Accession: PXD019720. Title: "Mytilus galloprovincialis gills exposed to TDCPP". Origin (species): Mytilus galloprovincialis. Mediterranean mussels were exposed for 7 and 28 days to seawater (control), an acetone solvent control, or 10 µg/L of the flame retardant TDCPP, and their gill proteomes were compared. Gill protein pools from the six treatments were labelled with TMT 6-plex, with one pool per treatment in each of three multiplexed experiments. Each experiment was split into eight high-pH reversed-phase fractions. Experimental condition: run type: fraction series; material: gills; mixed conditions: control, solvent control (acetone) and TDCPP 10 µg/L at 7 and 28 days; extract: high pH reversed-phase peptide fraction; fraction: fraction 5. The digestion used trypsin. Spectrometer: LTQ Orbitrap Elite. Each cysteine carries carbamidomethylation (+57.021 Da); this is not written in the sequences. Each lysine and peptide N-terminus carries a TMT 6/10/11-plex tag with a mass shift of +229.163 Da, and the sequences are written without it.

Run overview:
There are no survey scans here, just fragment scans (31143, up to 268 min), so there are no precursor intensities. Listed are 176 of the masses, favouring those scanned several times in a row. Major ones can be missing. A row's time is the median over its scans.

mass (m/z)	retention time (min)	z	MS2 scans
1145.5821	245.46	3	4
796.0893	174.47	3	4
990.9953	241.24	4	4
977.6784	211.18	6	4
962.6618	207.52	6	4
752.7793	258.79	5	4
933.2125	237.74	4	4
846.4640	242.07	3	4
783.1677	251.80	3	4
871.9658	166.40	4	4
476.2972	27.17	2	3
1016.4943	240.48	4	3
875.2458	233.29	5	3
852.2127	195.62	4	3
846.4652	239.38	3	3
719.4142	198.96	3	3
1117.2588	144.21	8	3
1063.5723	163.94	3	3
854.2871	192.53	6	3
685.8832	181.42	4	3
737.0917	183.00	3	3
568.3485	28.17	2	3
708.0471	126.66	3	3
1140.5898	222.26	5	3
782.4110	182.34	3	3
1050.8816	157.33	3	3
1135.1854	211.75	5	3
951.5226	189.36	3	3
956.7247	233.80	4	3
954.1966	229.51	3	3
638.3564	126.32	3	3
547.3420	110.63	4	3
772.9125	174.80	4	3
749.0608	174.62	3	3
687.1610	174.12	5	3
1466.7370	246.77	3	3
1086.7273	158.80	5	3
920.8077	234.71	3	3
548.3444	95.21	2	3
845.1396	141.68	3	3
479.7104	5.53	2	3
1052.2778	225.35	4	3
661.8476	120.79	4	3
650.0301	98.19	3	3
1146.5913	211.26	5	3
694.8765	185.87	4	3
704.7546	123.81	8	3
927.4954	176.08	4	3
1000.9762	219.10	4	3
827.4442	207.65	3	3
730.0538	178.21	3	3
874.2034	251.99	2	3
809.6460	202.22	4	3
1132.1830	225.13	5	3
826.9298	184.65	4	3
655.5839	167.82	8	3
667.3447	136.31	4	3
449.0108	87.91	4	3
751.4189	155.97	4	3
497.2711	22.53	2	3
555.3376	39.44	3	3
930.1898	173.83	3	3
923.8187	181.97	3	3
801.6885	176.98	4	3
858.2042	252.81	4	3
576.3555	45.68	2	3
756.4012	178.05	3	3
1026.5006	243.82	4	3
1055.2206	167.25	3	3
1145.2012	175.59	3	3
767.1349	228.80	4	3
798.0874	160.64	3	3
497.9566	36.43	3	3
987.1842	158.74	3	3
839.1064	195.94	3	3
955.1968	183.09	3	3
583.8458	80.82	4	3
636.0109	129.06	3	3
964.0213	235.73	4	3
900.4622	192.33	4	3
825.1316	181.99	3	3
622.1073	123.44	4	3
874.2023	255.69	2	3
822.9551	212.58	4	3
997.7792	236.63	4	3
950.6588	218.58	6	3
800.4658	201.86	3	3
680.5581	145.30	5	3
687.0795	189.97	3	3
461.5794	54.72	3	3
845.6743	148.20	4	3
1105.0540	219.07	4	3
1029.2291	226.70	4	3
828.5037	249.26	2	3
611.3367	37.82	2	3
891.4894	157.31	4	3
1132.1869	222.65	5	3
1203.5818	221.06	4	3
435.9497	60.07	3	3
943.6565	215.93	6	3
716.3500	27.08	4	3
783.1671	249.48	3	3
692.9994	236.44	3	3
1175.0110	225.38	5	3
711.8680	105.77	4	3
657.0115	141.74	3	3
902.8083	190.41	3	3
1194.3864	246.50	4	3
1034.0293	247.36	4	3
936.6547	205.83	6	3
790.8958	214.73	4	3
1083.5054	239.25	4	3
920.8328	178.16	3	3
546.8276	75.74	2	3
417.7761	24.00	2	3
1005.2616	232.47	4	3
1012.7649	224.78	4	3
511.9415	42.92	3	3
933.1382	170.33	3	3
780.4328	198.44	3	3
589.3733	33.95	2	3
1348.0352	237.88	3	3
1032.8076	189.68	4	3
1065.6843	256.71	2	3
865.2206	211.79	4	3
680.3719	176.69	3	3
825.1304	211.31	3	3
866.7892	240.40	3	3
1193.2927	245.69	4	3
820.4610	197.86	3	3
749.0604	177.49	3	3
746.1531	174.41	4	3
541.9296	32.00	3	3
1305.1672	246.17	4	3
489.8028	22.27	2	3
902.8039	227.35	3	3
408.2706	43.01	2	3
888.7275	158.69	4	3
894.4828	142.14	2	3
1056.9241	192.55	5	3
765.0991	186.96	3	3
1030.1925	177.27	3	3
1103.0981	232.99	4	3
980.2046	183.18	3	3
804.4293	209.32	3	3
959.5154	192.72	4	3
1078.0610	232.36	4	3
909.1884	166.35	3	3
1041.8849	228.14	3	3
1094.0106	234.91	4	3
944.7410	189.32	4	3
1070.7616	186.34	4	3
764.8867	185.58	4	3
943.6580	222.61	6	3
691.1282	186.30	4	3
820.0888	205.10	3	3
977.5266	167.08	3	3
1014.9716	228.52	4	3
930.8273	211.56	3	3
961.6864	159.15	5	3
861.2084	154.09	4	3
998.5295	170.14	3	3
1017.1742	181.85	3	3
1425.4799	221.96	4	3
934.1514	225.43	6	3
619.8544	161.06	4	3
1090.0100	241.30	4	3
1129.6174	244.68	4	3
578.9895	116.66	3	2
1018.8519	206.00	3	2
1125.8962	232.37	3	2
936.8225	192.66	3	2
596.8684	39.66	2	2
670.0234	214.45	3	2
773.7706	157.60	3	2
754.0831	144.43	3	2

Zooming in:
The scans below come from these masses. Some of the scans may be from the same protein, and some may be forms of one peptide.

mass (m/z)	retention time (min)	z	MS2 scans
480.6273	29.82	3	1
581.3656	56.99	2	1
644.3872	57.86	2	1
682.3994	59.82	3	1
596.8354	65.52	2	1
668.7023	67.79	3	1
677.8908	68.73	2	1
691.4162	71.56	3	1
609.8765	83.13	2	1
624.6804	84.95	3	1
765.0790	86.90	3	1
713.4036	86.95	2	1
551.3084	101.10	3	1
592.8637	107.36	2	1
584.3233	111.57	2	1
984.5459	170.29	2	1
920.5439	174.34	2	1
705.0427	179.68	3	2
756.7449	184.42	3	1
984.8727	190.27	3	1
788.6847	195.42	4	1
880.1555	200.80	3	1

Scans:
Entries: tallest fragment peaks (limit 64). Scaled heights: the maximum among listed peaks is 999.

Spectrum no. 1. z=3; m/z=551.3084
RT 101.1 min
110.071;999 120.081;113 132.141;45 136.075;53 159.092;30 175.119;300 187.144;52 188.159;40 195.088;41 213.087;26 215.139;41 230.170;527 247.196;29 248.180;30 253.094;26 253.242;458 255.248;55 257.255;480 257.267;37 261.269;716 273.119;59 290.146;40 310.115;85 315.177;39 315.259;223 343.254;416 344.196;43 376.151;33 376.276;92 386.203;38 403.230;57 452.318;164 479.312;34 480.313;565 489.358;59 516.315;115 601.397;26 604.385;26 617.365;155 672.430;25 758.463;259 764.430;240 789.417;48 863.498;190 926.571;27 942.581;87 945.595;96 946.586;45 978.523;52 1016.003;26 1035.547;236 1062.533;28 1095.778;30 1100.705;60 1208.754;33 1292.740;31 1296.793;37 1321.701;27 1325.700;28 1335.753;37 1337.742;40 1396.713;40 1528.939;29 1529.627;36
Peptide: LHHGDVFTIIDR, 99%
Source protein: Antigen KI-67 (MGAL_10B066930, A0A8B6CXX8)
Fragment matches:
110.071;999 [immonium H] 120.081;113 [immonium F] 132.141;45 [none] 136.075;53 [none] 159.092;30 [none] 175.119;300 [y1] 187.144;52 [int(TI-CO)] 188.159;40 [none] 195.088;41 [int(HG)] 213.087;26 [none] 215.139;41 [int(TI)] 230.170;527 [cleaved tag] 247.196;29 [none] 248.180;30 [none] 253.094;26 [none] 253.242;458 [none] 255.248;55 [none] 257.255;480 [none] 257.267;37 [none] 261.269;716 [none] 273.119;59 [y2-NH3] 290.146;40 [y2] 310.115;85 [int(HGD)] 315.177;39 [none] 315.259;223 [a1] 343.254;416 [b1] 344.196;43 [none] 376.151;33 [none] 376.276;92 [none] 386.203;38 [y3-NH3] 403.230;57 [y3] 452.318;164 [a2] 479.312;34 [none] 480.313;565 [b2] 489.358;59 [none] 516.315;115 [y4] 601.397;26 [none] 604.385;26 [none] 617.365;155 [none] 672.430;25 [none] 758.463;259 [none] 764.430;240 [y6] 789.417;48 [b5] 863.498;190 [y7] 926.571;27 [none] 942.581;87 [none] 945.595;96 [none] 946.586;45 [none] 978.523;52 [y8] 1016.003;26 [none] 1035.547;236 [none] 1062.533;28 [none] 1095.778;30 [none] 1100.705;60 [none] 1208.754;33 [none] 1292.740;31 [none] 1296.793;37 [none] 1321.701;27 [none] 1325.700;28 [none] 1335.753;37 [none] 1337.742;40 [none] 1396.713;40 [none] 1528.939;29 [none] 1529.627;36 [none]

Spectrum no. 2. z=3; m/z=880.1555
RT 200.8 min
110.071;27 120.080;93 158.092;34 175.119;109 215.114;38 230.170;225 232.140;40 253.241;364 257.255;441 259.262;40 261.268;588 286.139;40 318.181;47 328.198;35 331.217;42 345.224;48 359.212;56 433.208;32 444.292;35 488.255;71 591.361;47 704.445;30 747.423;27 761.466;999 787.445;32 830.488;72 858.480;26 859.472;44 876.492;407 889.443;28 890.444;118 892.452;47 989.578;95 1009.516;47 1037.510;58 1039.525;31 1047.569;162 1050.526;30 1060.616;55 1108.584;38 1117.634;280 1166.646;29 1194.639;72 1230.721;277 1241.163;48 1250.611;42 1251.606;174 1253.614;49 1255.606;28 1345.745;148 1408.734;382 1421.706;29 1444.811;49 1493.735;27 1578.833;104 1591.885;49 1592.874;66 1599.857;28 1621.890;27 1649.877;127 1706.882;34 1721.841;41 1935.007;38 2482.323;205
Peptide: EESKDFVDIGALN(deam)GLFVLGR, 99%
Source protein: ATP-citrate synthase (MGAL_10B008351, A0A8B6DV70)
Fragment matches:
110.071;27 [none] 120.080;93 [immonium F] 158.092;34 [y1-NH3] 175.119;109 [y1] 215.114;38 [y2-NH3] 230.170;225 [cleaved tag] 232.140;40 [y2] 253.241;364 [none] 257.255;441 [none] 259.262;40 [none] 261.268;588 [none] 286.139;40 [int(DIG)] 318.181;47 [int(GLF)] 328.198;35 [y3-NH3] 331.217;42 [a1] 345.224;48 [y3] 359.212;56 [b1] 433.208;32 [int(N(deam)GLF)] 444.292;35 [y4] 488.255;71 [b2] 591.361;47 [y5] 704.445;30 [y6] 747.423;27 [none] 761.466;999 [y7] 787.445;32 [y15-H2O^2] 830.488;72 [none] 858.480;26 [none] 859.472;44 [y8-NH3] 876.492;407 [y8] 889.443;28 [none] 890.444;118 [none] 892.452;47 [none] 989.578;95 [y9] 1009.516;47 [none] 1037.510;58 [none] 1039.525;31 [none] 1047.569;162 [b5] 1050.526;30 [none] 1060.616;55 [y10] 1108.584;38 [none] 1117.634;280 [y11] 1166.646;29 [a6] 1194.639;72 [b6] 1230.721;277 [y12] 1241.163;48 [none] 1250.611;42 [none] 1251.606;174 [none] 1253.614;49 [none] 1255.606;28 [none] 1345.745;148 [y13] 1408.734;382 [b8] 1421.706;29 [none] 1444.811;49 [y14] 1493.735;27 [none] 1578.833;104 [b10] 1591.885;49 [y15] 1592.874;66 [none] 1599.857;28 [none] 1621.890;27 [a11] 1649.877;127 [b11] 1706.882;34 [none] 1721.841;41 [none] 1935.007;38 [b14] 2482.323;205 [none]

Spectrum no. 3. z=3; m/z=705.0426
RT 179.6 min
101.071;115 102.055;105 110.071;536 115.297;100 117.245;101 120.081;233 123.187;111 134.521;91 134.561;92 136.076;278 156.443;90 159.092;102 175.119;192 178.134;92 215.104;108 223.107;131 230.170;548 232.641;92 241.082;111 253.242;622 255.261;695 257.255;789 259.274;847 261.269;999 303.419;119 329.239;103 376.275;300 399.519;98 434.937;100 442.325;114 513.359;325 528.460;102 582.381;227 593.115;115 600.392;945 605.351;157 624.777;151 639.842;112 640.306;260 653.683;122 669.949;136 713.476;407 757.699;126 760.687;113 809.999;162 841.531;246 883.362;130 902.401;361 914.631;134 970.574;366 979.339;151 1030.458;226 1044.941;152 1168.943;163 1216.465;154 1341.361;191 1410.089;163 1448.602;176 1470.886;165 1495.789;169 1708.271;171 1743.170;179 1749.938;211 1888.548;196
Peptide: VLASIQEIQFDTYSGGR, 99%
Source protein: Metalloendopeptidase (MGAL_10B044737, A0A8B6DBF4)
Fragment matches:
101.071;115 [immonium Q] 102.055;105 [immonium E] 110.071;536 [none] 115.297;100 [none] 117.245;101 [none] 120.081;233 [immonium F] 123.187;111 [none] 134.521;91 [none] 134.561;92 [none] 136.076;278 [immonium Y] 156.443;90 [none] 159.092;102 [none] 175.119;192 [y1] 178.134;92 [none] 215.104;108 [none] 223.107;131 [none] 230.170;548 [cleaved tag] 232.641;92 [none] 241.082;111 [none] 253.242;622 [none] 255.261;695 [none] 257.255;789 [none] 259.274;847 [none] 261.269;999 [none] 303.419;119 [none] 329.239;103 [b1] 376.275;300 [none] 399.519;98 [none] 434.937;100 [none] 442.325;114 [b2] 513.359;325 [b3] 528.460;102 [none] 582.381;227 [b4-H2O] 593.115;115 [none] 600.392;945 [b4] 605.351;157 [none] 624.777;151 [none] 639.842;112 [none] 640.306;260 [y6] 653.683;122 [none] 669.949;136 [none] 713.476;407 [b5] 757.699;126 [none] 760.687;113 [none] 809.999;162 [none] 841.531;246 [b6] 883.362;130 [none] 902.401;361 [y8] 914.631;134 [none] 970.574;366 [b7] 979.339;151 [none] 1030.458;226 [y9] 1044.941;152 [none] 1168.943;163 [none] 1216.465;154 [none] 1341.361;191 [none] 1410.089;163 [none] 1448.602;176 [none] 1470.886;165 [none] 1495.789;169 [none] 1708.271;171 [none] 1743.170;179 [none] 1749.938;211 [none] 1888.548;196 [none]

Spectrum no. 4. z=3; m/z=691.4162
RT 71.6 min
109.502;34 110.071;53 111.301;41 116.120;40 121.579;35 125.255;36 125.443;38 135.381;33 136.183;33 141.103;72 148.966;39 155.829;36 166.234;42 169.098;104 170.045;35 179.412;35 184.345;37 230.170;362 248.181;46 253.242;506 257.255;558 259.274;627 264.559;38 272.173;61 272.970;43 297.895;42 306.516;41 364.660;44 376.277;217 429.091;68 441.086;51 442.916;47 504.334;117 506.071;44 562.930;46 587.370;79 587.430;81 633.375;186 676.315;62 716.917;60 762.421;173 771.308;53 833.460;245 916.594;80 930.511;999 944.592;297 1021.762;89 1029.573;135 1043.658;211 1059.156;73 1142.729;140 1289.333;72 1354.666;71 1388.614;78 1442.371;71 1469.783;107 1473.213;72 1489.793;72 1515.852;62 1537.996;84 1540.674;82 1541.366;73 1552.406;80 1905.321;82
Peptide: KAANTVVPAEEQK, 99%
Source protein: Antigen KI-67 (MGAL_10B066930, A0A8B6CXX8)
Fragment matches:
109.502;34 [none] 110.071;53 [none] 111.301;41 [none] 116.120;40 [none] 121.579;35 [none] 125.255;36 [none] 125.443;38 [none] 135.381;33 [none] 136.183;33 [none] 141.103;72 [none] 148.966;39 [none] 155.829;36 [none] 166.234;42 [none] 169.098;104 [none] 170.045;35 [none] 179.412;35 [none] 184.345;37 [none] 230.170;362 [cleaved tag] 248.181;46 [none] 253.242;506 [none] 257.255;558 [none] 259.274;627 [none] 264.559;38 [none] 272.173;61 [none] 272.970;43 [none] 297.895;42 [none] 306.516;41 [none] 364.660;44 [none] 376.277;217 [y1] 429.091;68 [none] 441.086;51 [none] 442.916;47 [none] 504.334;117 [y2] 506.071;44 [none] 562.930;46 [none] 587.370;79 [none] 587.430;81 [b1] 633.375;186 [y3] 676.315;62 [none] 716.917;60 [none] 762.421;173 [y4] 771.308;53 [none] 833.460;245 [y5] 916.594;80 [a5] 930.511;999 [y6] 944.592;297 [b5] 1021.762;89 [none] 1029.573;135 [y7] 1043.658;211 [b6] 1059.156;73 [none] 1142.729;140 [b7] 1289.333;72 [none] 1354.666;71 [none] 1388.614;78 [none] 1442.371;71 [none] 1469.783;107 [none] 1473.213;72 [none] 1489.793;72 [none] 1515.852;62 [none] 1537.996;84 [none] 1540.674;82 [none] 1541.366;73 [none] 1552.406;80 [none] 1905.321;82 [none]

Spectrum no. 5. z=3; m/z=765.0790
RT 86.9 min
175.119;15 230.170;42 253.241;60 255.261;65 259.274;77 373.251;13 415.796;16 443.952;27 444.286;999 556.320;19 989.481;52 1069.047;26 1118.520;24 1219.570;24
Peptide: KASISETEGGSTMGPNLR, 90%
Source protein: Uncharacterized protein (MGAL_10B058228, A0A8B6DN46)
Fragment matches:
175.119;15 [y1] 230.170;42 [cleaved tag] 253.241;60 [none] 255.261;65 [none] 259.274;77 [none] 373.251;13 [b3^2] 415.796;16 [none] 443.952;27 [none] 444.286;999 [none] 556.320;19 [y5] 989.481;52 [y10] 1069.047;26 [none] 1118.520;24 [y11] 1219.570;24 [y12]

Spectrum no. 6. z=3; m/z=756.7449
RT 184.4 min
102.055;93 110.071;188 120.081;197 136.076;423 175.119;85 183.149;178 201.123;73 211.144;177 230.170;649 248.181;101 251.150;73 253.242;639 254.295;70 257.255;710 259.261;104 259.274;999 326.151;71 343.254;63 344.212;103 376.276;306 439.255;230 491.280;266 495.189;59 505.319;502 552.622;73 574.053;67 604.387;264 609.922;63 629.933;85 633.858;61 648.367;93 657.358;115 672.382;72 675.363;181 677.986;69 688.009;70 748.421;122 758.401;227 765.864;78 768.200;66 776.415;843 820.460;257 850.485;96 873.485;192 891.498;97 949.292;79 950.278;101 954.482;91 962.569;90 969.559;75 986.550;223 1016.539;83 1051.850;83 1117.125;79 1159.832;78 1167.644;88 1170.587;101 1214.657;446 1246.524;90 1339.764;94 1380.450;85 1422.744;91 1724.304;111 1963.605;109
Peptide: NFPSTPLLDYASEVEK, 99%
Source protein: ATP-citrate synthase (MGAL_10B008351, A0A8B6DV70)
Fragment matches:
102.055;93 [immonium E] 110.071;188 [none] 120.081;197 [immonium F] 136.076;423 [immonium Y] 175.119;85 [none] 183.149;178 [int(PL-CO)] 201.123;73 [none] 211.144;177 [int(PL)] 230.170;649 [cleaved tag] 248.181;101 [none] 251.150;73 [none] 253.242;639 [none] 254.295;70 [none] 257.255;710 [none] 259.261;104 [none] 259.274;999 [none] 326.151;71 [none] 343.254;63 [none] 344.212;103 [b1] 376.276;306 [y1] 439.255;230 [int(PLLD)] 491.280;266 [b2] 495.189;59 [none] 505.319;502 [y2] 552.622;73 [none] 574.053;67 [none] 604.387;264 [y3] 609.922;63 [none] 629.933;85 [none] 633.858;61 [none] 648.367;93 [none] 657.358;115 [b4-H2O] 672.382;72 [none] 675.363;181 [b4] 677.986;69 [none] 688.009;70 [none] 748.421;122 [a5] 758.401;227 [b5-H2O] 765.864;78 [none] 768.200;66 [none] 776.415;843 [b5] 820.460;257 [y5] 850.485;96 [none] 873.485;192 [y6-H2O] 891.498;97 [y6] 949.292;79 [none] 950.278;101 [none] 954.482;91 [none] 962.569;90 [none] 969.559;75 [none] 986.550;223 [b7] 1016.539;83 [none] 1051.850;83 [none] 1117.125;79 [none] 1159.832;78 [none] 1167.644;88 [none] 1170.587;101 [none] 1214.657;446 [b9] 1246.524;90 [none] 1339.764;94 [none] 1380.450;85 [none] 1422.744;91 [none] 1724.304;111 [none] 1963.605;109 [none]

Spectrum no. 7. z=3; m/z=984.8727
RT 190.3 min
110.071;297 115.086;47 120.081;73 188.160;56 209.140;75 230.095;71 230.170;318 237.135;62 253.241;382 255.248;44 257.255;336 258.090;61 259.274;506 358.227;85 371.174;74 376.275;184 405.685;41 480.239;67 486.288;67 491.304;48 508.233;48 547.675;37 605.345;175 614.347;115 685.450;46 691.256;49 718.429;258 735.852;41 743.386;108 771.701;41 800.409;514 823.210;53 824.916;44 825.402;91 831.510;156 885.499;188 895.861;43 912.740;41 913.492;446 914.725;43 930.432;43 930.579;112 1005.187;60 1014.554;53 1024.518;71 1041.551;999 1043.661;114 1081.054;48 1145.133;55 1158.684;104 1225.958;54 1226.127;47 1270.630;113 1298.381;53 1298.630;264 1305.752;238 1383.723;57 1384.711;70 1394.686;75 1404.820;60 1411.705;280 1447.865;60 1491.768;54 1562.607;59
Peptide: QQQEGLQPCLHVFDIVLLNDK, 99%
Source protein: DNA ligase (MGAL_10B078594, A0A8B6GKL3)
Fragment matches:
110.071;297 [immonium H] 115.086;47 [none] 120.081;73 [immonium F] 188.160;56 [none] 209.140;75 [int(HV-CO)] 230.095;71 [int(PC-CO)] 230.170;318 [cleaved tag] 237.135;62 [int(HV)] 253.241;382 [none] 255.248;44 [none] 257.255;336 [none] 258.090;61 [int(PC)] 259.274;506 [none] 358.227;85 [b1] 371.174;74 [int(PCL)] 376.275;184 [y1] 405.685;41 [none] 480.239;67 [none] 486.288;67 [b2] 491.304;48 [y2] 508.233;48 [int(PCLH)] 547.675;37 [none] 605.345;175 [y3] 614.347;115 [b3] 685.450;46 [none] 691.256;49 [none] 718.429;258 [y4] 735.852;41 [none] 743.386;108 [b4] 771.701;41 [none] 800.409;514 [b5] 823.210;53 [none] 824.916;44 [none] 825.402;91 [none] 831.510;156 [y5] 885.499;188 [a6] 895.861;43 [none] 912.740;41 [none] 913.492;446 [b6] 914.725;43 [none] 930.432;43 [none] 930.579;112 [y6] 1005.187;60 [none] 1014.554;53 [none] 1024.518;71 [b7-NH3] 1041.551;999 [b7] 1043.661;114 [y7] 1081.054;48 [none] 1145.133;55 [none] 1158.684;104 [y8] 1225.958;54 [none] 1226.127;47 [none] 1270.630;113 [a9] 1298.381;53 [none] 1298.630;264 [b9] 1305.752;238 [y9] 1383.723;57 [a10] 1384.711;70 [none] 1394.686;75 [b10-NH3] 1404.820;60 [y10] 1411.705;280 [b10] 1447.865;60 [none] 1491.768;54 [none] 1562.607;59 [none]

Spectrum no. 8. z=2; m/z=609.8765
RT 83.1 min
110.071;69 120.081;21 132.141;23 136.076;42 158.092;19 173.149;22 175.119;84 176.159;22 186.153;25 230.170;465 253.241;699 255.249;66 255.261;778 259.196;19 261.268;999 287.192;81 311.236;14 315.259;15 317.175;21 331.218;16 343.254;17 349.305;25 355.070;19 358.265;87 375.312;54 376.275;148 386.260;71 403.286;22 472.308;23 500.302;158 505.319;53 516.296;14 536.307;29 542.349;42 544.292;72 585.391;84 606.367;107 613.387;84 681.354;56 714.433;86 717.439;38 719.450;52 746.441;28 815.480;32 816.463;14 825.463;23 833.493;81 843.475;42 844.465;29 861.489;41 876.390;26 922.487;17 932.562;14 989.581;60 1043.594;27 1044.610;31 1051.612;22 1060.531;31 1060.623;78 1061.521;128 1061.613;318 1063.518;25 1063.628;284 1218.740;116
Peptide: GVNLTEK, 99%
Source protein: Ankyrin repeat domain-containing protein 42 (MGAL_10B060146, A0A8B6BDE4)
Fragment matches:
110.071;69 [none] 120.081;21 [none] 132.141;23 [none] 136.076;42 [none] 158.092;19 [none] 173.149;22 [none] 175.119;84 [none] 176.159;22 [none] 186.153;25 [none] 230.170;465 [cleaved tag] 253.241;699 [none] 255.249;66 [none] 255.261;778 [none] 259.196;19 [a1] 261.268;999 [none] 287.192;81 [b1] 311.236;14 [none] 315.259;15 [none] 317.175;21 [none] 331.218;16 [none] 343.254;17 [none] 349.305;25 [none] 355.070;19 [none] 358.265;87 [a2] 375.312;54 [none] 376.275;148 [y1] 386.260;71 [b2] 403.286;22 [none] 472.308;23 [a3] 500.302;158 [b3] 505.319;53 [y2] 516.296;14 [none] 536.307;29 [none] 542.349;42 [none] 544.292;72 [none] 585.391;84 [a4] 606.367;107 [y3] 613.387;84 [b4] 681.354;56 [none] 714.433;86 [b5] 717.439;38 [none] 719.450;52 [y4] 746.441;28 [none] 815.480;32 [y5-H2O] 816.463;14 [y5-NH3] 825.463;23 [b6-H2O] 833.493;81 [y5] 843.475;42 [b6] 844.465;29 [none] 861.489;41 [none] 876.390;26 [none] 922.487;17 [none] 932.562;14 [y6] 989.581;60 [none] 1043.594;27 [none] 1044.610;31 [none] 1051.612;22 [none] 1060.531;31 [none] 1060.623;78 [none] 1061.521;128 [none] 1061.613;318 [none] 1063.518;25 [none] 1063.628;284 [none] 1218.740;116 [prec]

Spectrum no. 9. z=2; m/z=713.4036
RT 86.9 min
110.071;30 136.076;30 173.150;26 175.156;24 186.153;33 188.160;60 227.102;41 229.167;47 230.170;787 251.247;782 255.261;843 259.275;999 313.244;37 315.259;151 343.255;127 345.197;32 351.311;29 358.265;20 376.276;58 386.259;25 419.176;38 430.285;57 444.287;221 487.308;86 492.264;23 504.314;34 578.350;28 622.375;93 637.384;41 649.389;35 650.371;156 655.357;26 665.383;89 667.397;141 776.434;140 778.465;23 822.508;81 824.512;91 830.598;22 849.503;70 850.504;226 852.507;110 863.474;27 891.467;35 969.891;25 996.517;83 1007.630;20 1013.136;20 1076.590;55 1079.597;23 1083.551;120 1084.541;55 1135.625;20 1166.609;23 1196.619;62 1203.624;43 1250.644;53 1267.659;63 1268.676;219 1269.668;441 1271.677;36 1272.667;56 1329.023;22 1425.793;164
Peptide: ISGYKPESS, 60%
Source protein: Cytochrome c oxidase assembly factor 6 (MGAL_10B063698, A0A8B6BWF7), if the peptide is right
Fragment matches:
110.071;30 [none] 136.076;30 [immonium Y] 173.150;26 [none] 175.156;24 [none] 186.153;33 [none] 188.160;60 [none] 227.102;41 [none] 229.167;47 [none] 230.170;787 [cleaved tag] 251.247;782 [none] 255.261;843 [none] 259.275;999 [none] 313.244;37 [none] 315.259;151 [a1] 343.255;127 [b1] 345.197;32 [none] 351.311;29 [none] 358.265;20 [none] 376.276;58 [none] 386.259;25 [none] 419.176;38 [y4] 430.285;57 [b2] 444.287;221 [none] 487.308;86 [b3] 492.264;23 [none] 504.314;34 [b5^2] 578.350;28 [none] 622.375;93 [a4] 637.384;41 [none] 649.389;35 [none] 650.371;156 [b4] 655.357;26 [none] 665.383;89 [none] 667.397;141 [none] 776.434;140 [y5] 778.465;23 [none] 822.508;81 [none] 824.512;91 [none] 830.598;22 [none] 849.503;70 [none] 850.504;226 [none] 852.507;110 [none] 863.474;27 [none] 891.467;35 [none] 969.891;25 [none] 996.517;83 [y7] 1007.630;20 [b5] 1013.136;20 [none] 1076.590;55 [none] 1079.597;23 [none] 1083.551;120 [y8] 1084.541;55 [none] 1135.625;20 [none] 1166.609;23 [none] 1196.619;62 [none] 1203.624;43 [none] 1250.644;53 [none] 1267.659;63 [none] 1268.676;219 [none] 1269.668;441 [none] 1271.677;36 [none] 1272.667;56 [none] 1329.023;22 [none] 1425.793;164 [prec]

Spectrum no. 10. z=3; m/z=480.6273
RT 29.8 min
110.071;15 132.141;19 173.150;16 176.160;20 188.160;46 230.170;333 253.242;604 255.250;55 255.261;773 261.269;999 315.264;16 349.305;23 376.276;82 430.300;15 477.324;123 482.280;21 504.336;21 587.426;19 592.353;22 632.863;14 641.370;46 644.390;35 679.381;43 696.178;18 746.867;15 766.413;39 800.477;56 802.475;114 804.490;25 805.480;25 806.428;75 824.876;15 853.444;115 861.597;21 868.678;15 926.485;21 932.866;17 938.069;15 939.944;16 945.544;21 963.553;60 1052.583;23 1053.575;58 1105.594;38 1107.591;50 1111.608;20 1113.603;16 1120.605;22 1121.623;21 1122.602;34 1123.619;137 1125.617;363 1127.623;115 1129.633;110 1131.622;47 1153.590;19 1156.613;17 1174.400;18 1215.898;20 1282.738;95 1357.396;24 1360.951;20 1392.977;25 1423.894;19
Peptide: KSSSDTK, 90%
Source protein: Antigen KI-67 (MGAL_10B066930, A0A8B6CXX8)
Fragment matches:
110.071;15 [none] 132.141;19 [none] 173.150;16 [none] 176.160;20 [none] 188.160;46 [none] 230.170;333 [cleaved tag] 253.242;604 [none] 255.250;55 [none] 255.261;773 [none] 261.269;999 [none] 315.264;16 [none] 349.305;23 [none] 376.276;82 [y1] 430.300;15 [none] 477.324;123 [y2] 482.280;21 [b5^2] 504.336;21 [none] 587.426;19 [b1] 592.353;22 [y3] 632.863;14 [none] 641.370;46 [none] 644.390;35 [none] 679.381;43 [y4] 696.178;18 [none] 746.867;15 [none] 766.413;39 [y5] 800.477;56 [none] 802.475;114 [none] 804.490;25 [none] 805.480;25 [none] 806.428;75 [none] 824.876;15 [none] 853.444;115 [y6] 861.597;21 [none] 868.678;15 [none] 926.485;21 [none] 932.866;17 [none] 938.069;15 [none] 939.944;16 [none] 945.544;21 [b5-H2O] 963.553;60 [b5] 1052.583;23 [none] 1053.575;58 [none] 1105.594;38 [none] 1107.591;50 [none] 1111.608;20 [none] 1113.603;16 [none] 1120.605;22 [none] 1121.623;21 [none] 1122.602;34 [none] 1123.619;137 [none] 1125.617;363 [none] 1127.623;115 [none] 1129.633;110 [none] 1131.622;47 [none] 1153.590;19 [none] 1156.613;17 [none] 1174.400;18 [none] 1215.898;20 [none] 1282.738;95 [none] 1357.396;24 [none] 1360.951;20 [none] 1392.977;25 [none] 1423.894;19 [none]

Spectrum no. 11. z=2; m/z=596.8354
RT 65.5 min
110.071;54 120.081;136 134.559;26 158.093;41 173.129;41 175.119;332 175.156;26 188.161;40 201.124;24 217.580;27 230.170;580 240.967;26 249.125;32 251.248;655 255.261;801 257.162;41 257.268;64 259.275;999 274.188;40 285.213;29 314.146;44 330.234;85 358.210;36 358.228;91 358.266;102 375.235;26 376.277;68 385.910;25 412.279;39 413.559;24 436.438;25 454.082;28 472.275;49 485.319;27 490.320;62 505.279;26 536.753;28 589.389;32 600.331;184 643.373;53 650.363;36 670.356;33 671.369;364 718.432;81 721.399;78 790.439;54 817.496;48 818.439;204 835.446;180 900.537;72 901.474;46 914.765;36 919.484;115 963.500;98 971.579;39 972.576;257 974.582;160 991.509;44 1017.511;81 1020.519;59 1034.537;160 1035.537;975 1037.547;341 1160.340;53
Peptide: QNAGAFTVR, 99%
Source protein: prostaglandin-endoperoxide synthase (MGAL_10B072841, A0A8B6H908)
Fragment matches:
110.071;54 [none] 120.081;136 [immonium F] 134.559;26 [none] 158.093;41 [y1-NH3] 173.129;41 [none] 175.119;332 [y1] 175.156;26 [none] 188.161;40 [none] 201.124;24 [none] 217.580;27 [none] 230.170;580 [cleaved tag] 240.967;26 [none] 249.125;32 [none] 251.248;655 [none] 255.261;801 [none] 257.162;41 [y2-NH3] 257.268;64 [none] 259.275;999 [none] 274.188;40 [y2] 285.213;29 [none] 314.146;44 [int(NAGA)] 330.234;85 [a1] 358.210;36 [y3-NH3] 358.228;91 [b1] 358.266;102 [none] 375.235;26 [y3] 376.277;68 [none] 385.910;25 [none] 412.279;39 [none] 413.559;24 [none] 436.438;25 [none] 454.082;28 [none] 472.275;49 [b2] 485.319;27 [none] 490.320;62 [none] 505.279;26 [y4-NH3] 536.753;28 [none] 589.389;32 [none] 600.331;184 [b4] 643.373;53 [a5] 650.363;36 [y6] 670.356;33 [none] 671.369;364 [b5] 718.432;81 [none] 721.399;78 [y7] 790.439;54 [a6] 817.496;48 [none] 818.439;204 [b6] 835.446;180 [y8] 900.537;72 [none] 901.474;46 [b7-H2O] 914.765;36 [none] 919.484;115 [b7] 963.500;98 [none] 971.579;39 [none] 972.576;257 [none] 974.582;160 [none] 991.509;44 [none] 1017.511;81 [none] 1020.519;59 [none] 1034.537;160 [none] 1035.537;975 [none] 1037.547;341 [none] 1160.340;53 [none]

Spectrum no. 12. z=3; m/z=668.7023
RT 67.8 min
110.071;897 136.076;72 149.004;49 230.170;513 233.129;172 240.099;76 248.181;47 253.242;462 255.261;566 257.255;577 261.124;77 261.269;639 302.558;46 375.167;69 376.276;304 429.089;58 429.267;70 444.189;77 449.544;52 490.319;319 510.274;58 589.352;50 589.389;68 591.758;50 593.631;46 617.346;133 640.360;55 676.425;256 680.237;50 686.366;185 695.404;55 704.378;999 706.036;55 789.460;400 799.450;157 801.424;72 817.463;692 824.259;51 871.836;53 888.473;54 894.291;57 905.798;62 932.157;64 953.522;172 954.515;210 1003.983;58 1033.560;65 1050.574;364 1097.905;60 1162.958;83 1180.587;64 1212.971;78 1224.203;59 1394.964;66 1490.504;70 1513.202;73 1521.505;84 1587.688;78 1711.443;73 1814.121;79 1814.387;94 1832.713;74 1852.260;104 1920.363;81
Peptide: AQSTSLHPYNSVNK, 99%
Source protein: Uncharacterized protein (MGAL_10B021315, A0A8B6DQ74)
Fragment matches:
110.071;897 [immonium H] 136.076;72 [immonium Y] 149.004;49 [none] 230.170;513 [cleaved tag] 233.129;172 [int(PY-CO)] 240.099;76 [none] 248.181;47 [none] 253.242;462 [none] 255.261;566 [none] 257.255;577 [none] 261.124;77 [int(PY)] 261.269;639 [none] 302.558;46 [none] 375.167;69 [int(PYN)] 376.276;304 [y1] 429.089;58 [none] 429.267;70 [b2] 444.189;77 [none] 449.544;52 [none] 490.319;319 [y2] 510.274;58 [none] 589.352;50 [a4] 589.389;68 [y3] 591.758;50 [none] 593.631;46 [none] 617.346;133 [b4] 640.360;55 [none] 676.425;256 [y4] 680.237;50 [none] 686.366;185 [b5-H2O] 695.404;55 [none] 704.378;999 [b5] 706.036;55 [none] 789.460;400 [none] 799.450;157 [b6-H2O] 801.424;72 [none] 817.463;692 [b6] 824.259;51 [none] 871.836;53 [none] 888.473;54 [none] 894.291;57 [none] 905.798;62 [none] 932.157;64 [none] 953.522;172 [y6] 954.515;210 [b7] 1003.983;58 [none] 1033.560;65 [b8-H2O] 1050.574;364 [y7] 1097.905;60 [none] 1162.958;83 [none] 1180.587;64 [none] 1212.971;78 [none] 1224.203;59 [none] 1394.964;66 [none] 1490.504;70 [none] 1513.202;73 [none] 1521.505;84 [none] 1587.688;78 [none] 1711.443;73 [none] 1814.121;79 [none] 1814.387;94 [none] 1832.713;74 [none] 1852.260;104 [none] 1920.363;81 [none]

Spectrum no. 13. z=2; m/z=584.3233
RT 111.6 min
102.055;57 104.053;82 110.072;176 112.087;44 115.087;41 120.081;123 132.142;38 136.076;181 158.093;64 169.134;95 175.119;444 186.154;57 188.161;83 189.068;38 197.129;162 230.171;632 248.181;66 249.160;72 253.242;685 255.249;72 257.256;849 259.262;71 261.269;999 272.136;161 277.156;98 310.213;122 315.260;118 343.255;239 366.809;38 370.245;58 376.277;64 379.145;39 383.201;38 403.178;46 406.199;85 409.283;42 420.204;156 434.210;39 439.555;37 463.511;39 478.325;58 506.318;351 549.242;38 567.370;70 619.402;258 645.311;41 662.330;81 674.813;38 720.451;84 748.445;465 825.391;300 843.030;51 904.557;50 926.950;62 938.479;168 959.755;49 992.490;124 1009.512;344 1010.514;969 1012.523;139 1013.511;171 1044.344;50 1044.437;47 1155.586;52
Peptide: LYIEMNR, 95%
Source protein: UBX domain-containing protein 1 (MGAL_10B079089, A0A8B6HQZ9)
Fragment matches:
102.055;57 [immonium E] 104.053;82 [immonium M] 110.072;176 [none] 112.087;44 [immonium R-NH3] 115.087;41 [none] 120.081;123 [none] 132.142;38 [none] 136.076;181 [immonium Y] 158.093;64 [y1-NH3] 169.134;95 [none] 175.119;444 [y1] 186.154;57 [none] 188.161;83 [none] 189.068;38 [none] 197.129;162 [none] 230.171;632 [cleaved tag] 248.181;66 [none] 249.160;72 [none] 253.242;685 [none] 255.249;72 [none] 257.256;849 [none] 259.262;71 [none] 261.269;999 [none] 272.136;161 [y2-NH3] 277.156;98 [none] 310.213;122 [none] 315.260;118 [a1] 343.255;239 [b1] 366.809;38 [none] 370.245;58 [none] 376.277;64 [none] 379.145;39 [none] 383.201;38 [none] 403.178;46 [y3-NH3] 406.199;85 [int(YIE)] 409.283;42 [none] 420.204;156 [y3] 434.210;39 [none] 439.555;37 [none] 463.511;39 [none] 478.325;58 [a2] 506.318;351 [b2] 549.242;38 [y4] 567.370;70 [none] 619.402;258 [b3] 645.311;41 [none] 662.330;81 [y5] 674.813;38 [none] 720.451;84 [a4] 748.445;465 [b4] 825.391;300 [y6] 843.030;51 [none] 904.557;50 [none] 926.950;62 [none] 938.479;168 [none] 959.755;49 [none] 992.490;124 [none] 1009.512;344 [none] 1010.514;969 [none] 1012.523;139 [none] 1013.511;171 [none] 1044.344;50 [none] 1044.437;47 [none] 1155.586;52 [none]

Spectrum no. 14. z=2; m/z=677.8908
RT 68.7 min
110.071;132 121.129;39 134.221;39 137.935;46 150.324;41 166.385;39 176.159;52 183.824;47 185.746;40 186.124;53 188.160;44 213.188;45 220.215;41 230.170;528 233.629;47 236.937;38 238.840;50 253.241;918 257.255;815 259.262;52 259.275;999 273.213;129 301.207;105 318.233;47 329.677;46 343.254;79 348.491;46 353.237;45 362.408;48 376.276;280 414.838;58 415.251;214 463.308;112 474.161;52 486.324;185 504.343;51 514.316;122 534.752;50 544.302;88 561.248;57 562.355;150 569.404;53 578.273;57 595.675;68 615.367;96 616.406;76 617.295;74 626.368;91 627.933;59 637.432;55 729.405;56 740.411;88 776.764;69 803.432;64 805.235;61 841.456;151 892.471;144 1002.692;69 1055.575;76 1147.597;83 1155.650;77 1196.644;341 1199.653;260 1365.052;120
Peptide: ANVTNYSK, 99%
Source protein: Mitochondria-eating protein C-terminal domain-containing protein (MGAL_10B041261, A0A8B6BPI8)
Fragment matches:
110.071;132 [none] 121.129;39 [none] 134.221;39 [none] 137.935;46 [none] 150.324;41 [none] 166.385;39 [none] 176.159;52 [none] 183.824;47 [none] 185.746;40 [none] 186.124;53 [none] 188.160;44 [none] 213.188;45 [none] 220.215;41 [none] 230.170;528 [cleaved tag] 233.629;47 [none] 236.937;38 [none] 238.840;50 [none] 253.241;918 [none] 257.255;815 [none] 259.262;52 [none] 259.275;999 [none] 273.213;129 [a1] 301.207;105 [b1] 318.233;47 [none] 329.677;46 [none] 343.254;79 [none] 348.491;46 [none] 353.237;45 [none] 362.408;48 [none] 376.276;280 [y1] 414.838;58 [none] 415.251;214 [b2] 463.308;112 [y2] 474.161;52 [none] 486.324;185 [a3] 504.343;51 [none] 514.316;122 [b3] 534.752;50 [none] 544.302;88 [none] 561.248;57 [none] 562.355;150 [none] 569.404;53 [none] 578.273;57 [none] 595.675;68 [none] 615.367;96 [b4] 616.406;76 [none] 617.295;74 [none] 626.368;91 [y3] 627.933;59 [none] 637.432;55 [none] 729.405;56 [b5] 740.411;88 [y4] 776.764;69 [none] 803.432;64 [none] 805.235;61 [none] 841.456;151 [y5] 892.471;144 [b6] 1002.692;69 [none] 1055.575;76 [none] 1147.597;83 [none] 1155.650;77 [none] 1196.644;341 [none] 1199.653;260 [none] 1365.052;120 [none]

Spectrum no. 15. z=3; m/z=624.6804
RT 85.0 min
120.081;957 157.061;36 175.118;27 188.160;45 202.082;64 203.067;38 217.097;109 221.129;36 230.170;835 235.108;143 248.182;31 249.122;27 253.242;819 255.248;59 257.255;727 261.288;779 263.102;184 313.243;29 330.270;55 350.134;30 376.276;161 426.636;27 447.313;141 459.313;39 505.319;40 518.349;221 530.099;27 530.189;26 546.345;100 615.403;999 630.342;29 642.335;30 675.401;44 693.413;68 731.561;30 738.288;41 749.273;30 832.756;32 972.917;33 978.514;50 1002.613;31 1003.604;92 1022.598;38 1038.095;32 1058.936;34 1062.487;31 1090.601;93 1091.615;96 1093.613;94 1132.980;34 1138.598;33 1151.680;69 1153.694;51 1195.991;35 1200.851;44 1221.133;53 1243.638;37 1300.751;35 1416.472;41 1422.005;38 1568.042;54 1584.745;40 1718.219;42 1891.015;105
Peptide: no reliable match

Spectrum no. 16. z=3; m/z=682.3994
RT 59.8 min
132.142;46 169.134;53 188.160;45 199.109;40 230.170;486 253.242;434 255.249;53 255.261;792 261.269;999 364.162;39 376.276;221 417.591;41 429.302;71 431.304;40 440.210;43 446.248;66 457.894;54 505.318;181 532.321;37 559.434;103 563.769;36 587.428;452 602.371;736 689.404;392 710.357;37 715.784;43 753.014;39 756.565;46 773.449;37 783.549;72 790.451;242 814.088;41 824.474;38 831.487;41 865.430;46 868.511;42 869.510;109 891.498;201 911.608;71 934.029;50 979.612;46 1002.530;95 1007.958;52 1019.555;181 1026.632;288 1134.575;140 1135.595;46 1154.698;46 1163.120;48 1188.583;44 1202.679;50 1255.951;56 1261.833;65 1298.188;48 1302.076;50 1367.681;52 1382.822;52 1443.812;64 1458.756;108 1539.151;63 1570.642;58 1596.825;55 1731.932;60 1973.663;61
Peptide: KPVQDQTTSPEK, 99%
Source protein: Antigen KI-67 (MGAL_10B066930, A0A8B6CXX8)
Fragment matches:
132.142;46 [none] 169.134;53 [none] 188.160;45 [none] 199.109;40 [none] 230.170;486 [cleaved tag] 253.242;434 [none] 255.249;53 [none] 255.261;792 [none] 261.269;999 [none] 364.162;39 [none] 376.276;221 [y1] 417.591;41 [none] 429.302;71 [none] 431.304;40 [none] 440.210;43 [none] 446.248;66 [y6^2] 457.894;54 [none] 505.318;181 [y2] 532.321;37 [none] 559.434;103 [a1] 563.769;36 [none] 587.428;452 [b1] 602.371;736 [y3] 689.404;392 [y4] 710.357;37 [none] 715.784;43 [none] 753.014;39 [none] 756.565;46 [none] 773.449;37 [none] 783.549;72 [b3] 790.451;242 [y5] 814.088;41 [none] 824.474;38 [none] 831.487;41 [none] 865.430;46 [none] 868.511;42 [none] 869.510;109 [none] 891.498;201 [y6] 911.608;71 [b4] 934.029;50 [none] 979.612;46 [none] 1002.530;95 [y7-NH3] 1007.958;52 [none] 1019.555;181 [y7] 1026.632;288 [b5] 1134.575;140 [y8] 1135.595;46 [none] 1154.698;46 [b6] 1163.120;48 [none] 1188.583;44 [none] 1202.679;50 [none] 1255.951;56 [none] 1261.833;65 [none] 1298.188;48 [none] 1302.076;50 [none] 1367.681;52 [none] 1382.822;52 [none] 1443.812;64 [b9] 1458.756;108 [y11] 1539.151;63 [none] 1570.642;58 [none] 1596.825;55 [none] 1731.932;60 [none] 1973.663;61 [none]

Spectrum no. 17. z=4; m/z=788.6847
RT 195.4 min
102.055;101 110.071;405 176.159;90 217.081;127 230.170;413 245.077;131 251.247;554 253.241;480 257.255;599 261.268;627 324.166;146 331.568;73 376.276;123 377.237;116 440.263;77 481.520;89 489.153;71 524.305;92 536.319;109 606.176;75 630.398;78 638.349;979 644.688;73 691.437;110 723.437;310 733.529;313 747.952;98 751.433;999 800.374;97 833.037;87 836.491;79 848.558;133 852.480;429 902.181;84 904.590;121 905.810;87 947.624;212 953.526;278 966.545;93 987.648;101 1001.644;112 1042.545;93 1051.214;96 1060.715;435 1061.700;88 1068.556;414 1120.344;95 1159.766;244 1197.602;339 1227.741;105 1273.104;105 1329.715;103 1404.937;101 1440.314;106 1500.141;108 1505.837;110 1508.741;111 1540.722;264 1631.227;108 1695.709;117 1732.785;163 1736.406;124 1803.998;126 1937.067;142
Peptide: FFGGITTDELDDEVSHVLVDKK, 99%
Source protein: DNA ligase (MGAL_10B078594, A0A8B6GKL3)
Fragment matches:
102.055;101 [immonium E] 110.071;405 [immonium H] 176.159;90 [none] 217.081;127 [int(TD)] 230.170;413 [cleaved tag] 245.077;131 [int(DE)] 251.247;554 [none] 253.241;480 [none] 257.255;599 [none] 261.268;627 [none] 324.166;146 [int(VSH)] 331.568;73 [none] 376.276;123 [y1] 377.237;116 [b1] 440.263;77 [none] 481.520;89 [none] 489.153;71 [none] 524.305;92 [b2] 536.319;109 [none] 606.176;75 [none] 630.398;78 [none] 638.349;979 [b4] 644.688;73 [none] 691.437;110 [none] 723.437;310 [a5] 733.529;313 [y2] 747.952;98 [none] 751.433;999 [b5] 800.374;97 [none] 833.037;87 [none] 836.491;79 [none] 848.558;133 [y3] 852.480;429 [b6] 902.181;84 [none] 904.590;121 [none] 905.810;87 [none] 947.624;212 [y4] 953.526;278 [b7] 966.545;93 [none] 987.648;101 [none] 1001.644;112 [none] 1042.545;93 [none] 1051.214;96 [none] 1060.715;435 [y5] 1061.700;88 [none] 1068.556;414 [b8] 1120.344;95 [none] 1159.766;244 [y6] 1197.602;339 [b9] 1227.741;105 [none] 1273.104;105 [none] 1329.715;103 [none] 1404.937;101 [none] 1440.314;106 [none] 1500.141;108 [none] 1505.837;110 [none] 1508.741;111 [none] 1540.722;264 [b12] 1631.227;108 [none] 1695.709;117 [none] 1732.785;163 [none] 1736.406;124 [none] 1803.998;126 [none] 1937.067;142 [none]

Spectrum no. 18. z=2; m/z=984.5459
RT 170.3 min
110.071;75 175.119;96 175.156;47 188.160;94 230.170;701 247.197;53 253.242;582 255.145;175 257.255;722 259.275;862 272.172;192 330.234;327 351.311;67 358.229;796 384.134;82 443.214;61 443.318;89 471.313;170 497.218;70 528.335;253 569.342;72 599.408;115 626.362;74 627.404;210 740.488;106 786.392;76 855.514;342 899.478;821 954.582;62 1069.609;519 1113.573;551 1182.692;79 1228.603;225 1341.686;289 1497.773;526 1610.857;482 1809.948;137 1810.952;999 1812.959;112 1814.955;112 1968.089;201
Peptide: QIGVLDVDICGPSIPR, 99%
Source protein: Cytosolic Fe-S cluster assembly factor NUBP1 homolog (MGAL_10B058317, A0A8B6GI23)
Fragment matches:
110.071;75 [none] 175.119;96 [y1] 175.156;47 [none] 188.160;94 [none] 230.170;701 [cleaved tag] 247.197;53 [none] 253.242;582 [none] 255.145;175 [y2-NH3] 257.255;722 [none] 259.275;862 [none] 272.172;192 [y2] 330.234;327 [a1] 351.311;67 [none] 358.229;796 [b1] 384.134;82 [none] 443.214;61 [int(LDVD)] 443.318;89 [a2] 471.313;170 [b2] 497.218;70 [none] 528.335;253 [b3] 569.342;72 [y5] 599.408;115 [a4] 626.362;74 [y6] 627.404;210 [b4] 740.488;106 [b5] 786.392;76 [y7] 855.514;342 [b6] 899.478;821 [y8] 954.582;62 [b7] 1069.609;519 [b8] 1113.573;551 [y10] 1182.692;79 [b9] 1228.603;225 [y11] 1341.686;289 [y12] 1497.773;526 [y14] 1610.857;482 [y15] 1809.948;137 [none] 1810.952;999 [none] 1812.959;112 [none] 1814.955;112 [none] 1968.089;201 [prec]

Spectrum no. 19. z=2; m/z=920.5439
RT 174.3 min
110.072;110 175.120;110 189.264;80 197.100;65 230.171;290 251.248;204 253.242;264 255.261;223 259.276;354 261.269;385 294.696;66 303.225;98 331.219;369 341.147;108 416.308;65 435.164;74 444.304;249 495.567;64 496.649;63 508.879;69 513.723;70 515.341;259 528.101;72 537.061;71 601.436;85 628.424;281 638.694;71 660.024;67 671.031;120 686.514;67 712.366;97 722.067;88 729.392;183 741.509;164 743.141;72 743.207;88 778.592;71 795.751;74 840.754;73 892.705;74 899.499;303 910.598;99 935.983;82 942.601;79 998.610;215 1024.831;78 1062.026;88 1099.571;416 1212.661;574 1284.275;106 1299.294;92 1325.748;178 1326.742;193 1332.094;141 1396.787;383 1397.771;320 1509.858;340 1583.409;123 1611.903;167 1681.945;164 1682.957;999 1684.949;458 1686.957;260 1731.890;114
Peptide: TIAIIAEGIPENLTR, 99%
Source protein: ATP-citrate synthase (MGAL_10B008351, A0A8B6DV70)
Fragment matches:
110.072;110 [none] 175.120;110 [y1] 189.264;80 [none] 197.100;65 [none] 230.171;290 [cleaved tag] 251.248;204 [none] 253.242;264 [none] 255.261;223 [none] 259.276;354 [none] 261.269;385 [none] 294.696;66 [none] 303.225;98 [a1] 331.219;369 [b1] 341.147;108 [int(PEN)] 416.308;65 [a2] 435.164;74 [none] 444.304;249 [b2] 495.567;64 [none] 496.649;63 [none] 508.879;69 [none] 513.723;70 [none] 515.341;259 [b3] 528.101;72 [none] 537.061;71 [none] 601.436;85 [none] 628.424;281 [b4] 638.694;71 [none] 660.024;67 [none] 671.031;120 [none] 686.514;67 [none] 712.366;97 [y6-NH3] 722.067;88 [none] 729.392;183 [y6] 741.509;164 [b5] 743.141;72 [none] 743.207;88 [none] 778.592;71 [none] 795.751;74 [none] 840.754;73 [none] 892.705;74 [none] 899.499;303 [y8] 910.598;99 [none] 935.983;82 [none] 942.601;79 [none] 998.610;215 [b8] 1024.831;78 [none] 1062.026;88 [none] 1099.571;416 [y10] 1212.661;574 [y11] 1284.275;106 [none] 1299.294;92 [none] 1325.748;178 [y12] 1326.742;193 [y12 13C] 1332.094;141 [none] 1396.787;383 [y13] 1397.771;320 [none] 1509.858;340 [y14] 1583.409;123 [none] 1611.903;167 [none] 1681.945;164 [none] 1682.957;999 [none] 1684.949;458 [none] 1686.957;260 [none] 1731.890;114 [none]

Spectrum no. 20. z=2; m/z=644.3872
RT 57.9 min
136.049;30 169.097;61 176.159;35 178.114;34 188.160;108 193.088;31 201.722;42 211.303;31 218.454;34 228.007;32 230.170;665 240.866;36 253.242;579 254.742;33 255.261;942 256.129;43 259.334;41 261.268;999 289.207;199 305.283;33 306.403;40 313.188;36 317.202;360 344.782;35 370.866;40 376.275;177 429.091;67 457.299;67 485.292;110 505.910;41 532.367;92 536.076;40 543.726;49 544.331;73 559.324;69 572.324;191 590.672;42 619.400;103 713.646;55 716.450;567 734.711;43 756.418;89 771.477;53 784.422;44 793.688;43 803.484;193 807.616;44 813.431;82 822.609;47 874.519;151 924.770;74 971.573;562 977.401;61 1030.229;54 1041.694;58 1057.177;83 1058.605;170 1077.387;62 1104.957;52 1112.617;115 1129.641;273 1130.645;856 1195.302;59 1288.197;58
Peptide: SPASPSGVK, 99%
Source protein: Antigen KI-67 (MGAL_10B066930, A0A8B6CXX8)
Fragment matches:
136.049;30 [none] 169.097;61 [none] 176.159;35 [none] 178.114;34 [none] 188.160;108 [none] 193.088;31 [none] 201.722;42 [none] 211.303;31 [none] 218.454;34 [none] 228.007;32 [none] 230.170;665 [cleaved tag] 240.866;36 [none] 253.242;579 [none] 254.742;33 [none] 255.261;942 [none] 256.129;43 [int(PAS)] 259.334;41 [none] 261.268;999 [none] 289.207;199 [a1] 305.283;33 [none] 306.403;40 [none] 313.188;36 [none] 317.202;360 [b1] 344.782;35 [none] 370.866;40 [none] 376.275;177 [y1] 429.091;67 [none] 457.299;67 [a3] 485.292;110 [b3] 505.910;41 [none] 532.367;92 [y3] 536.076;40 [none] 543.726;49 [none] 544.331;73 [a4] 559.324;69 [none] 572.324;191 [b4] 590.672;42 [none] 619.400;103 [y4] 713.646;55 [none] 716.450;567 [y5] 734.711;43 [none] 756.418;89 [none] 771.477;53 [none] 784.422;44 [none] 793.688;43 [none] 803.484;193 [y6] 807.616;44 [none] 813.431;82 [b7] 822.609;47 [none] 874.519;151 [y7] 924.770;74 [none] 971.573;562 [y8] 977.401;61 [none] 1030.229;54 [none] 1041.694;58 [none] 1057.177;83 [none] 1058.605;170 [none] 1077.387;62 [none] 1104.957;52 [none] 1112.617;115 [none] 1129.641;273 [none] 1130.645;856 [none] 1195.302;59 [none] 1288.197;58 [none]

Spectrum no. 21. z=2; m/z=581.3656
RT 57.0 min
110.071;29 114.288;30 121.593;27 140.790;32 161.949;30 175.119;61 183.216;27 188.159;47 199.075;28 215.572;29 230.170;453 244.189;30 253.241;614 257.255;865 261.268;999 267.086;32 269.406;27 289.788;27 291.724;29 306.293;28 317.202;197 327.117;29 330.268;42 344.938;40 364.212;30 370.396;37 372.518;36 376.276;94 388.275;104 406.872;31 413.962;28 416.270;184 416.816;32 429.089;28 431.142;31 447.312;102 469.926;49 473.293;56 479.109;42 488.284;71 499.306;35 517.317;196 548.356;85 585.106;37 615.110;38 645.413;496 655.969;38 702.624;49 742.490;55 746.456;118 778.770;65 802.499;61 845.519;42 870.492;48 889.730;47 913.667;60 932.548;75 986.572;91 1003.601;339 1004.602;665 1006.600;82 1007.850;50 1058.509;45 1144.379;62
Peptide: SVTPTAK, 98%
Source protein: Antigen KI-67 (MGAL_10B066930, A0A8B6CXX8)
Fragment matches:
110.071;29 [none] 114.288;30 [none] 121.593;27 [none] 140.790;32 [none] 161.949;30 [none] 175.119;61 [none] 183.216;27 [none] 188.159;47 [none] 199.075;28 [none] 215.572;29 [none] 230.170;453 [cleaved tag] 244.189;30 [none] 253.241;614 [none] 257.255;865 [none] 261.268;999 [none] 267.086;32 [none] 269.406;27 [none] 289.788;27 [none] 291.724;29 [none] 306.293;28 [none] 317.202;197 [b1] 327.117;29 [none] 330.268;42 [none] 344.938;40 [none] 364.212;30 [none] 370.396;37 [none] 372.518;36 [none] 376.276;94 [y1] 388.275;104 [a2] 406.872;31 [none] 413.962;28 [none] 416.270;184 [b2] 416.816;32 [none] 429.089;28 [none] 431.142;31 [none] 447.312;102 [y2] 469.926;49 [none] 473.293;56 [none] 479.109;42 [none] 488.284;71 [none] 499.306;35 [b3-H2O] 517.317;196 [b3] 548.356;85 [y3] 585.106;37 [none] 615.110;38 [none] 645.413;496 [y4] 655.969;38 [none] 702.624;49 [none] 742.490;55 [none] 746.456;118 [y5] 778.770;65 [none] 802.499;61 [none] 845.519;42 [y6] 870.492;48 [none] 889.730;47 [none] 913.667;60 [none] 932.548;75 [none] 986.572;91 [none] 1003.601;339 [none] 1004.602;665 [none] 1006.600;82 [none] 1007.850;50 [none] 1058.509;45 [none] 1144.379;62 [none]

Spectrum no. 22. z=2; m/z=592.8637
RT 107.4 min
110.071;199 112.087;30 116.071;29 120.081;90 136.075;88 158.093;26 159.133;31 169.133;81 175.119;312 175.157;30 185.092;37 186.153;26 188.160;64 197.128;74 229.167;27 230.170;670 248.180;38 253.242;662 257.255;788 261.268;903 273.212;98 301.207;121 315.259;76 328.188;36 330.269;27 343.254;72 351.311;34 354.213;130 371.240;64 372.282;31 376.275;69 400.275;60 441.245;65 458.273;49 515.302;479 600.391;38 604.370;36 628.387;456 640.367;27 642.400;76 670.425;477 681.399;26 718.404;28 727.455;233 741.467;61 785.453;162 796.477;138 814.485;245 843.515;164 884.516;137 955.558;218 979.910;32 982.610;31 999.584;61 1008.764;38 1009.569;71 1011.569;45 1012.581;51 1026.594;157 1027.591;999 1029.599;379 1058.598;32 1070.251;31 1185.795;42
Peptide: AVDLVSPVR, 99%
Source protein: Tetratricopeptide repeat protein 38 (MGAL_10B018054, A0A8B6HK16)
Fragment matches:
110.071;199 [none] 112.087;30 [immonium R-NH3] 116.071;29 [none] 120.081;90 [none] 136.075;88 [none] 158.093;26 [y1-NH3] 159.133;31 [none] 169.133;81 [none] 175.119;312 [y1] 175.157;30 [none] 185.092;37 [none] 186.153;26 [none] 188.160;64 [none] 197.128;74 [none] 229.167;27 [none] 230.170;670 [cleaved tag] 248.180;38 [none] 253.242;662 [none] 257.255;788 [none] 261.268;903 [none] 273.212;98 [a1] 301.207;121 [b1] 315.259;76 [none] 328.188;36 [int(VDL)] 330.269;27 [none] 343.254;72 [none] 351.311;34 [none] 354.213;130 [y3-NH3] 371.240;64 [y3] 372.282;31 [a2] 376.275;69 [none] 400.275;60 [b2] 441.245;65 [y4-NH3] 458.273;49 [y4] 515.302;479 [b3] 600.391;38 [a4] 604.370;36 [none] 628.387;456 [b4] 640.367;27 [none] 642.400;76 [none] 670.425;477 [y6] 681.399;26 [none] 718.404;28 [none] 727.455;233 [b5] 741.467;61 [none] 785.453;162 [y7] 796.477;138 [b6-H2O] 814.485;245 [b6] 843.515;164 [none] 884.516;137 [y8] 955.558;218 [none] 979.910;32 [none] 982.610;31 [none] 999.584;61 [none] 1008.764;38 [none] 1009.569;71 [none] 1011.569;45 [none] 1012.581;51 [none] 1026.594;157 [none] 1027.591;999 [none] 1029.599;379 [none] 1058.598;32 [none] 1070.251;31 [none] 1185.795;42 [none]

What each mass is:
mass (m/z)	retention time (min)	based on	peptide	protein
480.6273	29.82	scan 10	KSSSDTK	Antigen KI-67 (A0A8B6CXX8)
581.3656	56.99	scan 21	SVTPTAK	Antigen KI-67 (A0A8B6CXX8)
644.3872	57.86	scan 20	SPASPSGVK	Antigen KI-67 (A0A8B6CXX8)
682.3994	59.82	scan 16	KPVQDQTTSPEK	Antigen KI-67 (A0A8B6CXX8)
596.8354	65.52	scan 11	QNAGAFTVR	prostaglandin-endoperoxide synthase (A0A8B6H908)
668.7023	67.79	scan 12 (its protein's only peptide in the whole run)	AQSTSLHPYNSVNK	Uncharacterized protein (A0A8B6DQ74) (rests on one peptide)
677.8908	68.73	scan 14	ANVTNYSK	Mitochondria-eating protein C-terminal domain-containing protein (A0A8B6BPI8)
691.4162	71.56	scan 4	KAANTVVPAEEQK	Antigen KI-67 (A0A8B6CXX8)
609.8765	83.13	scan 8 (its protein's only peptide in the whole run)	GVNLTEK	Ankyrin repeat domain-containing protein 42 (A0A8B6BDE4) (rests on one peptide)
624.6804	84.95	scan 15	unknown	-
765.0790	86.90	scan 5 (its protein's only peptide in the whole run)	KASISETEGGSTMGPNLR	Uncharacterized protein (A0A8B6DN46) (rests on one peptide)
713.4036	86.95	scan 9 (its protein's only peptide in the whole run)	ISGYKPESS (uncertain)	Cytochrome c oxidase assembly factor 6 (A0A8B6BWF7), if the peptide is right (rests on one peptide)
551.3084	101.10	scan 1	LHHGDVFTIIDR	Antigen KI-67 (A0A8B6CXX8)
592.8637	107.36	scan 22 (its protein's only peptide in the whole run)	AVDLVSPVR	Tetratricopeptide repeat protein 38 (A0A8B6HK16) (rests on one peptide)
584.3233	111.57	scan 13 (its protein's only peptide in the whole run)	LYIEMNR	UBX domain-containing protein 1 (A0A8B6HQZ9) (rests on one peptide)
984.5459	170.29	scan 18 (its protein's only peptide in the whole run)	QIGVLDVDICGPSIPR	Cytosolic Fe-S cluster assembly factor NUBP1 homolog (A0A8B6GI23) (rests on one peptide)
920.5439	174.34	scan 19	TIAIIAEGIPENLTR	ATP-citrate synthase (A0A8B6DV70)
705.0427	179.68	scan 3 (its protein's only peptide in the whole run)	VLASIQEIQFDTYSGGR	Metalloendopeptidase (A0A8B6DBF4) (rests on one peptide)
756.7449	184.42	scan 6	NFPSTPLLDYASEVEK	ATP-citrate synthase (A0A8B6DV70)
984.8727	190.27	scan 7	QQQEGLQPCLHVFDIVLLNDK	DNA ligase (A0A8B6GKL3)
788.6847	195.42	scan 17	FFGGITTDELDDEVSHVLVDKK	DNA ligase (A0A8B6GKL3)
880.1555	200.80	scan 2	EESKDFVDIGALN(deam)GLFVLGR	ATP-citrate synthase (A0A8B6DV70)

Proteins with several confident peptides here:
- Scans 1, 4, 10, 16, 20 and 21: 6 peptides of Antigen KI-67 (MGAL_10B066930, A0A8B6CXX8). These scans cover residues 82-93, 248-254, 329-335, 1340-1348, 1618-1629 and 1696-1708 of its 1987 residues.
- Scans 2, 6 and 19: 3 peptides of ATP-citrate synthase (MGAL_10B008351, A0A8B6DV70). These scans cover residues 579-593, 983-998 and 1032-1051 of its 1095 residues.
- Scans 7 and 17: 2 peptides of DNA ligase (MGAL_10B078594, A0A8B6GKL3). These scans cover residues 360-380 and 852-873 of its 918 residues.